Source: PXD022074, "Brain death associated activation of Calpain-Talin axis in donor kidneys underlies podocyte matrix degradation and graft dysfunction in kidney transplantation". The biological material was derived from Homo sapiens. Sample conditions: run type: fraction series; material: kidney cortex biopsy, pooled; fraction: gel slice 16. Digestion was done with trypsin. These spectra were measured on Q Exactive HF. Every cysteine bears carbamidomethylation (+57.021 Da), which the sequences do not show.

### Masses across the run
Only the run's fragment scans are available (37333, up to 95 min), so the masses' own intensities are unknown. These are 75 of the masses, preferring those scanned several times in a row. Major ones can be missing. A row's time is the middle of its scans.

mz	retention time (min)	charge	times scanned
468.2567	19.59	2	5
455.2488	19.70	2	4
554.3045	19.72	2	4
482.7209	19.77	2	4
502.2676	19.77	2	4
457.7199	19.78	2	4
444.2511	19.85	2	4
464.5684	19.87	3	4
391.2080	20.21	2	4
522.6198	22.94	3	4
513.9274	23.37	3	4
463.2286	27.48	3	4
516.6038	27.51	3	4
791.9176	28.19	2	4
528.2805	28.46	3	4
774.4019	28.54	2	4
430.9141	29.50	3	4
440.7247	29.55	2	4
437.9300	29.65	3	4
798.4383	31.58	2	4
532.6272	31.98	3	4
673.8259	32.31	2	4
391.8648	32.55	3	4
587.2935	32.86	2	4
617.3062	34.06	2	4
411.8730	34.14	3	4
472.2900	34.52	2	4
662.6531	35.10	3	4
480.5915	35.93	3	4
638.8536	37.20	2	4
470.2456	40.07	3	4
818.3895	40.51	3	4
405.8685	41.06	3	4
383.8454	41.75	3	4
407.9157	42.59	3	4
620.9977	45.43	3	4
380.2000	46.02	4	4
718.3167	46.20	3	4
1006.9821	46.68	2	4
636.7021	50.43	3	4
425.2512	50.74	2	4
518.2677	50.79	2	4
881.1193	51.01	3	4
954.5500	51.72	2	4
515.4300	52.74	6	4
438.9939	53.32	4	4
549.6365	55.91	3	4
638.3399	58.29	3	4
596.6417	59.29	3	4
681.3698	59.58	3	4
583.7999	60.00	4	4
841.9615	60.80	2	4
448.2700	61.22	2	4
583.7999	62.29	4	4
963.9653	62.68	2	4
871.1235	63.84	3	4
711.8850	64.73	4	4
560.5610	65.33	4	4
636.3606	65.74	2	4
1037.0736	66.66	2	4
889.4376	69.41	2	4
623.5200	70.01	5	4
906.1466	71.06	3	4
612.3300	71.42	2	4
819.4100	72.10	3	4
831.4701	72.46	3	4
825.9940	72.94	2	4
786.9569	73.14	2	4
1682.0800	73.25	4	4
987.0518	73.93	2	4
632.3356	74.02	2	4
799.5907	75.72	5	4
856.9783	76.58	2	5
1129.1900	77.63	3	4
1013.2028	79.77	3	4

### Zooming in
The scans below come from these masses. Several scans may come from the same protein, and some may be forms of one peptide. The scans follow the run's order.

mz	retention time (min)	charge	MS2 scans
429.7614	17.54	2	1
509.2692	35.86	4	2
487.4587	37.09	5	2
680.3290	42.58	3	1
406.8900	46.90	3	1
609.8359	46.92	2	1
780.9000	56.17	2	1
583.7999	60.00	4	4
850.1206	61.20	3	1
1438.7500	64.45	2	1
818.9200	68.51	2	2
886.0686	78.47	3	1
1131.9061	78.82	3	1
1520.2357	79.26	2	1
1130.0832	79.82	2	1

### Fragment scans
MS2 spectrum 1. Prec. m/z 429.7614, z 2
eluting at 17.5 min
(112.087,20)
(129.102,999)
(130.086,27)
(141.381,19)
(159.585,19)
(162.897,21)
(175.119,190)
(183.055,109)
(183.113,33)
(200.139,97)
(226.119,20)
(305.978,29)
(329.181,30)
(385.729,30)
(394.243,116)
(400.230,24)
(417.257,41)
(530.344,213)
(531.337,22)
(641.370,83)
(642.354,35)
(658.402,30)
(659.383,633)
Peptide matches:
* AKELNKR: 85%
* anything else: 15%
Annotation: 659.383: y5; 530.344: y4; 175.119: y1; 394.243: y6^2; 200.139: b2; 641.370: y5-H2O; 417.257: y3; 642.354: y5-NH3; 183.113: b2-NH3; 385.729: y6-NH3^2; 329.181: b3; 400.230: y3-NH3; 112.087: immonium R-NH3

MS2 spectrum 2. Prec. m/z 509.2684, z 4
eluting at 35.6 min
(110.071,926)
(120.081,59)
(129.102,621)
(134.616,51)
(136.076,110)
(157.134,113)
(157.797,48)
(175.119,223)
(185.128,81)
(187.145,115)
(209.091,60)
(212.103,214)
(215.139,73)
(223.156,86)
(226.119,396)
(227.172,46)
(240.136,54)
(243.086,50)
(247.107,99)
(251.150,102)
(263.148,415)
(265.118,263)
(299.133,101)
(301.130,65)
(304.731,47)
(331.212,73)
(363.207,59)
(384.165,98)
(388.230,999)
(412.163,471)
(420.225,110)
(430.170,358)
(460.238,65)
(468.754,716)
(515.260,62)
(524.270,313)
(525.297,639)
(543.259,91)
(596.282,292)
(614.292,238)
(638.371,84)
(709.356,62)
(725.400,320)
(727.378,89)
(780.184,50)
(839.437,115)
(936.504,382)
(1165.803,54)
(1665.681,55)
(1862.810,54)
Peptide matches:
* EYHLAINKEPNSLHGGVR: 99%
Source protein: Galactose mutarotase (GALM, Q96C23)
Annotation: 388.230: y4; 110.071: immonium H; 468.754: y9^2; 525.297: y5; 412.163: b3-H2O; 263.148: y5^2; 936.504: y9; 430.170: b3; 725.400: y7; 524.270: y10-H2O^2; 596.282: b5-H2O; 265.118: a2; 614.292: b5; 175.119: y1; 212.103: internal-PN; 839.437: y8; 157.134: internal-LA-CO; 136.076: immonium Y; 420.225: y8^2; 251.150: internal-HL; 299.133: internal-PNS; 543.259: b4; 727.378: b6; 223.156: internal-HL-CO; 638.371: y6; 185.128: internal-LA; 331.212: y3; 460.238: y9-NH3^2; 301.130: internal-YH; 709.356: b6-H2O; 515.260: a4; 363.207: y7^2

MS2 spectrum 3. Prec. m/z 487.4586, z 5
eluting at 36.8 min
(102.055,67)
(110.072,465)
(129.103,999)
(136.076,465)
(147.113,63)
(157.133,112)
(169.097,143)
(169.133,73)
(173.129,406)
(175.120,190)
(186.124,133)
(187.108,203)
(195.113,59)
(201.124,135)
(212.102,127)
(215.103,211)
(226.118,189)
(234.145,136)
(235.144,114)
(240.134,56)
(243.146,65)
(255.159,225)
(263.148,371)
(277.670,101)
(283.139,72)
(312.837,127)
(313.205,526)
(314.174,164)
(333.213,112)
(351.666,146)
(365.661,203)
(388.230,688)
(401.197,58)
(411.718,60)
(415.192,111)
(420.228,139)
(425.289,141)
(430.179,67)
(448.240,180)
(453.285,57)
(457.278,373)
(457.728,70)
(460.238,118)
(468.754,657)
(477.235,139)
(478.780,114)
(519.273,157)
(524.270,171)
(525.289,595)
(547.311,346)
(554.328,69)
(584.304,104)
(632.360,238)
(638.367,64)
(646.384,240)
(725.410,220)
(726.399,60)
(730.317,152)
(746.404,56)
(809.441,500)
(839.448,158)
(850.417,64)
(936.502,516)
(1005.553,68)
Against scan 2, the neutral mass is about 399.21 Da heavier. Shared peaks include scan 2's y4, y5, y5^2, y7, y8, y8^2, y9 and y9^2.
Peptide matches:
* VDGKEYHLAINKEPNSLHGGVR: 90%
Source protein: Galactose mutarotase (GALM, Q96C23)
Annotation: 388.230: y4; 468.754: y9^2; 525.289: y5; 936.502: y9; 136.076: immonium Y; 110.072: immonium H; 263.148: y5^2; 725.410: y7; 215.103: b2; 187.108: a2; 175.120: y1; 524.270: y10-H2O^2; 839.448: y8; 420.228: y8^2; 186.124: internal-GK; 212.102: internal-PN; 312.837: y9^3; 460.238: y9-NH3^2; 415.192: b7^2; 102.055: immonium E; 243.146: internal-NK; 411.718: y8-NH3^2; 746.404: y14^2
Further peaks fit a co-eluting peptide: TVKQPVYVVDVSK/3 at m/z 487.95, with 147.113: y1; 201.124: b2; 234.145: y2; 333.213: y3; 448.240: y4; 457.278: b4; 547.311: y5; 554.328: b5; 809.441: y7

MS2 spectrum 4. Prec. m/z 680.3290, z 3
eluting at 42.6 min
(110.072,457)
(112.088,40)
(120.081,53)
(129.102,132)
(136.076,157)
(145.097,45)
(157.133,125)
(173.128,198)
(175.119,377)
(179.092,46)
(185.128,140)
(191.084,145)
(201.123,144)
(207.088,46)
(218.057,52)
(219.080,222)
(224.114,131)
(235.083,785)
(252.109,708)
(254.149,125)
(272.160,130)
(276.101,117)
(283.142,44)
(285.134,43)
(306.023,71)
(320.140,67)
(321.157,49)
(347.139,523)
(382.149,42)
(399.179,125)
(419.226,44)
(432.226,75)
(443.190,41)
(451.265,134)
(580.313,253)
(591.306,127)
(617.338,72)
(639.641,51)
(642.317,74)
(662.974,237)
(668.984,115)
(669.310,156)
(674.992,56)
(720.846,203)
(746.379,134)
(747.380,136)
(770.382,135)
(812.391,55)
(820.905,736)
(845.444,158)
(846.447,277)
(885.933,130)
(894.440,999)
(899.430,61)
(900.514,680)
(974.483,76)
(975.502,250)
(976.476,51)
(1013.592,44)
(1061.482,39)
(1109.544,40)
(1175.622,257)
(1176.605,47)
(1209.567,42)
Peptide matches:
* NHFTVAQNERFDEIYR: 90%
Source protein: Sulfotransferase 1C2 (SULT1C2, O00338)
Annotation: 894.440: y14^2; 235.083: b2-NH3; 820.905: y13^2; 252.109: b2; 110.072: immonium H; 175.119: y1; 580.313: y4; 720.846: y11^2; 173.128: internal-TV-CO; 136.076: immonium Y; 191.084: b3-H2O^2; 201.123: internal-TV; 770.382: y12^2; 451.265: y3; 224.114: a2; 885.933: y14-NH3^2; 272.160: internal-TVA; 254.149: internal-TVA-H2O; 399.179: b3; 642.317: y15^3; 812.391: y13-NH3^2; 120.081: immonium F; 321.157: y2-NH3; 419.226: internal-FTVA; 285.134: internal-HF; 382.149: b3-NH3; 443.190: internal-AQNE; 1109.544: y8-H2O; 112.088: immonium R-NH3

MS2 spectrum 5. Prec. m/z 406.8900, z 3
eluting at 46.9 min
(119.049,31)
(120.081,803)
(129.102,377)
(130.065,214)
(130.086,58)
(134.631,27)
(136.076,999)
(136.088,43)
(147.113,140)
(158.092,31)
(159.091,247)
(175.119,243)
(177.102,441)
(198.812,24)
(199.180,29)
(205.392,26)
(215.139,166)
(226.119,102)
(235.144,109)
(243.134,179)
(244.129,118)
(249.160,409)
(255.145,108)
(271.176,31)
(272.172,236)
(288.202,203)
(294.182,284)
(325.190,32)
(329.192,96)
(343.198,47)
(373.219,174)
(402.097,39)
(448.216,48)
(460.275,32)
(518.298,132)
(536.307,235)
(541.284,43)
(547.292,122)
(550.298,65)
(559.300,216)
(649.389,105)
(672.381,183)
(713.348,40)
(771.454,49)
Peptide matches:
* GFDKVLWTPR: 90%
Source protein: Galactose mutarotase (GALM, Q96C23)
Annotation: 120.081: immonium F; 177.102: a2; 159.091: immonium W; 175.119: y1; 272.172: y2; 559.300: y4; 672.381: y5; 373.219: y3; 547.292: b5; 244.129: internal-DK; 255.145: y2-NH3; 771.454: y6; 448.216: b4; 343.198: internal-DKV; 541.284: y4-H2O; 158.092: y1-NH3

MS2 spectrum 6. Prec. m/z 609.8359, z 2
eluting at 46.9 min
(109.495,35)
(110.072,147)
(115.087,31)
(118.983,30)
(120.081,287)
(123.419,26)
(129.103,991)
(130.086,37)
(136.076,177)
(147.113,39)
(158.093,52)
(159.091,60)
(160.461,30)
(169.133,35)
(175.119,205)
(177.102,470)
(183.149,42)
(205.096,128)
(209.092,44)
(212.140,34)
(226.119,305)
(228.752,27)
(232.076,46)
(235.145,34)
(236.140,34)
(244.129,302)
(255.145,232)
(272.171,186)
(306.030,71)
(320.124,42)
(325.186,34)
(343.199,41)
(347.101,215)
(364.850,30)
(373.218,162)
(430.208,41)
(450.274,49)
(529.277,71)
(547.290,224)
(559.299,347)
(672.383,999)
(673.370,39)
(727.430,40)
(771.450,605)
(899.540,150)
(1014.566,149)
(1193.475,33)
The same neutral mass as scan 5, at another charge and at about the same time. Shared peaks include scan 5's b5, y1, y2, y3, y4, y5 and y6.
Peptide matches:
* GFDKVLWTPR: 99%
Source protein: Galactose mutarotase (GALM, Q96C23)
Annotation: 672.383: y5; 771.450: y6; 177.102: a2; 559.299: y4; 244.129: internal-DK; 120.081: immonium F; 255.145: y2-NH3; 547.290: b5; 175.119: y1; 272.171: y2; 373.218: y3; 899.540: y7; 1014.566: y8; 205.096: b2; 529.277: b5-H2O; 159.091: immonium W; 158.093: y1-NH3; 450.274: y7^2; 320.124: b3; 430.208: b4-H2O; 343.199: internal-DKV

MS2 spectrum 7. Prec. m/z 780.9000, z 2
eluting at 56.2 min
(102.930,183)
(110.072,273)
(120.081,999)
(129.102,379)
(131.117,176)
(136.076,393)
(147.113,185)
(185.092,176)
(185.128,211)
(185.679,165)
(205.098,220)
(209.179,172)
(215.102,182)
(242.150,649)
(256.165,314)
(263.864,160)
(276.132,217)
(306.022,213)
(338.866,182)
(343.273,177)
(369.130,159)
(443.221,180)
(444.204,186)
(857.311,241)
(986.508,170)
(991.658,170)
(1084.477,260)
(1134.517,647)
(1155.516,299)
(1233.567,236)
Peptide matches: none found

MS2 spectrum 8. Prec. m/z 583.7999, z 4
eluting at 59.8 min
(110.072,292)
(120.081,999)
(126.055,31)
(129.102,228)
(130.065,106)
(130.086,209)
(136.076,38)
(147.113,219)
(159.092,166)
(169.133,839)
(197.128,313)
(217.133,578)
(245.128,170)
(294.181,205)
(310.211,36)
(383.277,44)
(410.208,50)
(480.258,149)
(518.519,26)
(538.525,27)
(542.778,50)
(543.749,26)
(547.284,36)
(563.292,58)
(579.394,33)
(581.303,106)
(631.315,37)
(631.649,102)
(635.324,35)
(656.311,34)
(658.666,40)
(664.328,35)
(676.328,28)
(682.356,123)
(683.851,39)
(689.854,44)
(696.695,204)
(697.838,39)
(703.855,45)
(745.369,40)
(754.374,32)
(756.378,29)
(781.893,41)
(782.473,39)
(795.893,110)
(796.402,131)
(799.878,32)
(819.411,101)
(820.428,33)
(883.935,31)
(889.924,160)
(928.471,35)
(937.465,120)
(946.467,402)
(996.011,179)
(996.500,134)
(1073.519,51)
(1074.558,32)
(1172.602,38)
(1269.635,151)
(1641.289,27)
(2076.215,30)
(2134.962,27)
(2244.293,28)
Peptide matches:
* FPPVLLRPGEEYDHTTWFK: 99%
Source protein: Galactose mutarotase (GALM, Q96C23)
Annotation: 120.081: immonium F; 169.133: internal-PV-CO; 217.133: a2; 946.467: y15^2; 197.128: internal-PV; 110.072: immonium H; 129.102: y1-H2O; 147.113: y1; 130.086: y1-NH3; 294.181: y2; 696.695: y17^3; 996.011: y16^2; 245.128: b2; 159.092: immonium W; 889.924: y14^2; 480.258: y3; 682.356: y5; 937.465: y15-H2O^2; 581.303: y4; 819.411: y6; 563.292: y4-H2O; 410.208: y6^2; 383.277: internal-LLR; 136.076: immonium Y; 631.315: y15^3; 310.211: internal-PVL; 664.328: y16^3; 579.394: internal-PVLLR

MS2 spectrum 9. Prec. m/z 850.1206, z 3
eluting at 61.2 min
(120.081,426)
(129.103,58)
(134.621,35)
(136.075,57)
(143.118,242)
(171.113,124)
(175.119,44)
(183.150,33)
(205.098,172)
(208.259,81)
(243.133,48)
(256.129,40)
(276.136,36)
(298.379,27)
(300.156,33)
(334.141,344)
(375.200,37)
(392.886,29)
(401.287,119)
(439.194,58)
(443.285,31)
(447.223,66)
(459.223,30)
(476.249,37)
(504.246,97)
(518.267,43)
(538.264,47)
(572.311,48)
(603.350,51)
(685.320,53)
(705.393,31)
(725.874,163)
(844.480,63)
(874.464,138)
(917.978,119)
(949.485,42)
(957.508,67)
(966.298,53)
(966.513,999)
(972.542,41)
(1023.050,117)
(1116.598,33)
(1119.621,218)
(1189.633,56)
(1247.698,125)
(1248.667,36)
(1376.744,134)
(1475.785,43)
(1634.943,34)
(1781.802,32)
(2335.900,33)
Peptide matches:
* AVFGELPSGGGTVEKFQLQSDLLR: 99%
Source protein: Galactose mutarotase (GALM, Q96C23)
Annotation: 966.513: y18^2; 120.081: immonium F; 334.141: internal-FGE; 143.118: a2; 1119.621: y9; 205.098: internal-FG; 874.464: y16^2; 1376.744: y11; 1247.698: y10; 171.113: b2; 917.978: y17^2; 401.287: y3; 1023.050: y19^2; 504.246: b5; 957.508: y18-H2O^2; 447.223: internal-FGEL; 844.480: y7; 1189.633: y22^2; 603.350: y5; 243.133: internal-EL; 175.119: y1; 972.542: y8; 375.200: b4; 476.249: a5; 276.136: internal-FQ; 300.156: internal-GEL

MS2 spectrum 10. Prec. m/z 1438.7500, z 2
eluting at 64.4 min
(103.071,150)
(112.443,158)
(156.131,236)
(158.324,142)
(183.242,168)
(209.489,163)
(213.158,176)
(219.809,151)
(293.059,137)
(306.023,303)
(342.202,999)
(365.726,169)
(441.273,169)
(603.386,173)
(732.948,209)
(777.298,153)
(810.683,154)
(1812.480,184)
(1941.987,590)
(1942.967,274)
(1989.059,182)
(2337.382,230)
Peptide matches:
* VLEVYTTQPGVQFYTGNFLDGTLKGK as its M+1 isotope: 55%
* anything else: 45%
Source protein: Galactose mutarotase (GALM, Q96C23), if the peptide is right
Annotation: 342.202: b3; 1941.987: y18; 213.158: b2; 603.386: y6; 441.273: b4

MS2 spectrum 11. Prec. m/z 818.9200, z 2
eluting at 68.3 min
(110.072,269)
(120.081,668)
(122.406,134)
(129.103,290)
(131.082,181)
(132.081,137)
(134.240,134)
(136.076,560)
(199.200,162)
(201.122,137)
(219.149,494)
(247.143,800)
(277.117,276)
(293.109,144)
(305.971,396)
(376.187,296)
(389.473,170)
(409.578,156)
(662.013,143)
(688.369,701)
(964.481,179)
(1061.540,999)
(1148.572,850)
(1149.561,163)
Peptide matches:
* VFEISPFEPW[+15.9949]ITR: 70%
* anything else: 30%
Source protein: NADH dehydrogenase [ubiquinone] 1 alpha subcomplex subunit 9, mitochondrial (NDUFA9, Q16795), if the peptide is right
Annotation: 1061.540: y8; 1148.572: y9; 247.143: b2; 688.369: y5; 120.081: immonium F; 219.149: a2; 376.187: b3; 277.117: internal-FE; 964.481: y7; 201.122: internal-IS

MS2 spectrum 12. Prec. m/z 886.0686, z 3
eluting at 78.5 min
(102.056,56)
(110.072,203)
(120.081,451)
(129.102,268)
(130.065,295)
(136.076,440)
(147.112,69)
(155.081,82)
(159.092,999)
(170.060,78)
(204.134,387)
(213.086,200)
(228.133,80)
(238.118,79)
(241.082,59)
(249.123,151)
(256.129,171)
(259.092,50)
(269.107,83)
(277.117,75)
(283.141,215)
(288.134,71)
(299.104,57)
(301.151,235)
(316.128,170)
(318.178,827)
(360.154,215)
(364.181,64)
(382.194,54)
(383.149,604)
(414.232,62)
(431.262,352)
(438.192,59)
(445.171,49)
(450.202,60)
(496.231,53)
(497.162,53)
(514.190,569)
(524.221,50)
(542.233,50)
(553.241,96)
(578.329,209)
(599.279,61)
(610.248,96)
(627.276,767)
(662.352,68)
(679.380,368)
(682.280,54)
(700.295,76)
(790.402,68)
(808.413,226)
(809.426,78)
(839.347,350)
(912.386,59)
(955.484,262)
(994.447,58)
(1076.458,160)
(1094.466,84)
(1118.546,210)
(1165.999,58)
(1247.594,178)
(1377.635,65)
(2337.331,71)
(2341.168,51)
Peptide matches:
* MNHMLPDPGTWEEYFETFINGK: 99%
Source protein: Sulfotransferase 1C2 (SULT1C2, O00338)
Annotation: 159.092: immonium W; 318.178: y3; 627.276: b5; 383.149: b3; 514.190: b4; 120.081: immonium F; 136.076: immonium Y; 204.134: y2; 679.380: y6; 431.262: y4; 839.347: b7; 129.102: y1-H2O; 955.484: y8; 301.151: y3-NH3; 808.413: y7; 1118.546: y9; 578.329: y5; 110.072: immonium H; 213.086: internal-PD; 1247.594: y10; 256.129: internal-PGT; 316.128: internal-WE; 1076.458: b10-H2O; 249.123: internal-TF; 610.248: b5-NH3; 1094.466: b10; 269.107: internal-HM; 155.081: internal-PG; 228.133: internal-IN; 238.118: internal-PGT-H2O; 700.295: internal-PGTWEE; 277.117: internal-FE; 288.134: internal-TW; 147.112: y1; 790.402: y7-H2O; 662.352: y6-NH3; 414.232: y4-NH3; 599.279: a5; 241.082: internal-EE-H2O; 102.056: immonium E; 382.194: internal-HML; 497.162: b4-NH3; 496.231: internal-NHML; 259.092: internal-EE; 445.171: internal-WEE

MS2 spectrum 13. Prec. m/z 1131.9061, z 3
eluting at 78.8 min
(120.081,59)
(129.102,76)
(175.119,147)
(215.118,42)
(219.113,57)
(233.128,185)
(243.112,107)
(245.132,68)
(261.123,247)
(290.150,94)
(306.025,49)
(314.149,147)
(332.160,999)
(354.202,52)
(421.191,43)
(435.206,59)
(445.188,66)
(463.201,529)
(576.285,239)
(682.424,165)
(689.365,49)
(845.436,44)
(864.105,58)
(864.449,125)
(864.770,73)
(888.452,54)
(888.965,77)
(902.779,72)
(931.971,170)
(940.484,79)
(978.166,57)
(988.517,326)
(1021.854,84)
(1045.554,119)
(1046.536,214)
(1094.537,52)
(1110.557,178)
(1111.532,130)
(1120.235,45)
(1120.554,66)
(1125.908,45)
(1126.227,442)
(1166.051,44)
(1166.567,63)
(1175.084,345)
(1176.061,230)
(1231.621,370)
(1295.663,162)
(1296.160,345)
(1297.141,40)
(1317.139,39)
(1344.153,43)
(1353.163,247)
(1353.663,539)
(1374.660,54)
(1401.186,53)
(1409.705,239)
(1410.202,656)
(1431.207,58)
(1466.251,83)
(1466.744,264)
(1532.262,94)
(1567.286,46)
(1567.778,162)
Peptide matches:
* [+42.0106]-AFAMIIDKLEEDISSSMTNSTAASRPPVTLR: 35%
* anything else: 65%
Source protein: Poly(rC)-binding protein 2 (PCBP2, Q15366), if the peptide is right
Annotation: 332.160: b3; 1410.202: y26^2 M+1; 1353.663: y25^2 M+1; 463.201: b4; 1126.227: parent-NH3^3; 1231.621: y23^2; 1296.160: y24^2 M+1; 1175.084: y22^2; 988.517: y19^2; 1466.744: y27^2 M+1; 1353.163: y25^2; 261.123: b2; 576.285: b5; 1409.705: y26^2; 233.128: a2; 1110.557: y21^2; 931.971: y18^2; 682.424: y6; 1567.778: y29^2 M+1; 1295.663: y24^2; 314.149: b3-H2O; 175.119: y1; 243.112: b2-H2O; 1466.251: y27^2; 245.132: internal-MI; 445.188: b4-H2O; 1166.567: y22-NH3^2; 435.206: a4; 120.081: immonium F; 219.113: internal-FA; 888.452: y17^2; 1401.186: y26-NH3^2; 689.365: b6; 1567.286: y29^2; 1125.908: parent-H2O^3; 1166.051: y22-H2O^2; 1344.153: y25-H2O^2

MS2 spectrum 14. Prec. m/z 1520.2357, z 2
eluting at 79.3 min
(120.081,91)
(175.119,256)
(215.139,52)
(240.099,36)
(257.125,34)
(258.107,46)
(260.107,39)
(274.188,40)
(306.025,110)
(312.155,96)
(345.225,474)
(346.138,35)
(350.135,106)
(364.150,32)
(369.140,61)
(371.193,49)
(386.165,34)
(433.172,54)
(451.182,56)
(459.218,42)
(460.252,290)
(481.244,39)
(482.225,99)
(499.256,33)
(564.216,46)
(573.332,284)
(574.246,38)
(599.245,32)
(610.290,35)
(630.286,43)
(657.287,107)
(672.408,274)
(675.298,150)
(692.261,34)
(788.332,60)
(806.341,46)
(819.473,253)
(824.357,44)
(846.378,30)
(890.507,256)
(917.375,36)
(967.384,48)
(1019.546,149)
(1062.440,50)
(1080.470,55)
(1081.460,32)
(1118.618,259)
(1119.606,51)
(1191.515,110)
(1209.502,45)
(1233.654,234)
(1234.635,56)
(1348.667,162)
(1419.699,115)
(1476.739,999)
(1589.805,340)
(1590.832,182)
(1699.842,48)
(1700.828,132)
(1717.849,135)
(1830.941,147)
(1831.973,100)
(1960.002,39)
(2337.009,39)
Peptide matches:
* EISFDTMQQELQIGADDVEAFVIDAVR: 99%
Source protein: Eukaryotic translation initiation factor 3 subunit M (EIF3M, Q7L2H7)
Annotation: 1476.739: y14; 345.225: y3; 1589.805: y15; 460.252: y4; 573.332: y5; 672.408: y6; 1118.618: y10; 175.119: y1; 890.507: y8; 819.473: y7; 1233.654: y11; 1348.667: y12; 675.298: b6-H2O; 1019.546: y9; 1830.941: y17; 1717.849: y16; 1700.828: y16-NH3; 1419.699: y13; 1191.515: b10-H2O; 350.135: internal-SFD; 312.155: b3-H2O; 120.081: immonium F; 451.182: internal-SFDT; 1080.470: b9; 215.139: a2; 1062.440: b9-H2O; 371.193: internal-QEL; 1699.842: y16-H2O; 806.341: b7-H2O; 258.107: internal-QE; 1209.502: b10; 824.357: b7; 459.218: b4-H2O; 274.188: y2; 260.107: internal-MQ; 1960.002: y18; 574.246: b5-H2O; 240.099: internal-QE-H2O; 346.138: internal-FDT-H2O; 386.165: internal-QQE; 257.125: internal-QQ; 364.150: internal-FDT

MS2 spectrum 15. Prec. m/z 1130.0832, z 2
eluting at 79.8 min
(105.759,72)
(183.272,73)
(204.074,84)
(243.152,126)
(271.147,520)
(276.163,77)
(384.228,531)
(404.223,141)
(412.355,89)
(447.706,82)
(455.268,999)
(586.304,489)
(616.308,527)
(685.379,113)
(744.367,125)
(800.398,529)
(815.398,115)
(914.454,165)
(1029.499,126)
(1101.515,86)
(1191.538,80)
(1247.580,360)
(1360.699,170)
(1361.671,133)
Peptide matches:
* [+26.0157]-MLIAMVDVIFADVAQPDQTR: 90%
Source protein: rRNA 2'-O-methyltransferase fibrillarin (FBL, P22087)
Annotation: 455.268: b4; 384.228: b3; 800.398: b7; 616.308: y5; 271.147: b2; 586.304: b5; 1247.580: y11; 1360.699: y12; 914.454: y8; 404.223: y3; 243.152: a2; 1029.499: y9; 744.367: y6; 815.398: y7; 685.379: b6; 276.163: y2

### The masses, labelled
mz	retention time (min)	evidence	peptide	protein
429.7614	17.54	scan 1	AKELNKR	-
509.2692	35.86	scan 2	EYHLAINKEPNSLHGGVR	GALM
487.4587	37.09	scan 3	VDGKEYHLAINKEPNSLHGGVR	GALM
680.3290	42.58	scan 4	NHFTVAQNERFDEIYR	SULT1C2
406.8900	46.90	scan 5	GFDKVLWTPR	GALM
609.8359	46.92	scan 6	GFDKVLWTPR	GALM
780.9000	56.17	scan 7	unassigned	-
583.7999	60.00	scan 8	FPPVLLRPGEEYDHTTWFK	GALM
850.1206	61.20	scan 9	AVFGELPSGGGTVEKFQLQSDLLR	GALM
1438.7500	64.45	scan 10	VLEVYTTQPGVQFYTGNFLDGTLKGK as its M+1 isotope (uncertain)	GALM, if the peptide is right
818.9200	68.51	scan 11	VFEISPFEPW[+15.9949]ITR (uncertain)	NDUFA9, if the peptide is right
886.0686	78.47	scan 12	MNHMLPDPGTWEEYFETFINGK	SULT1C2
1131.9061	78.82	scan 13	[+42.0106]-AFAMIIDKLEEDISSSMTNSTAASRPPVTLR (only a guess)	PCBP2, if the peptide is right
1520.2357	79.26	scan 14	EISFDTMQQELQIGADDVEAFVIDAVR	EIF3M
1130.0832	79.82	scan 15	[+26.0157]-MLIAMVDVIFADVAQPDQTR	FBL

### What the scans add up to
- Scans 2, 3, 5, 6, 8 and 9: 5 peptides of Galactose mutarotase (GALM, Q96C23). These scans cover residues 7-30, 90-121 and 320-338 of its 342 residues. Scan 10 may belong here too.
- Scans 4 and 12: 2 peptides of Sulfotransferase 1C2 (SULT1C2, O00338). These scans cover residues 146-167 and 267-282 of its 296 residues.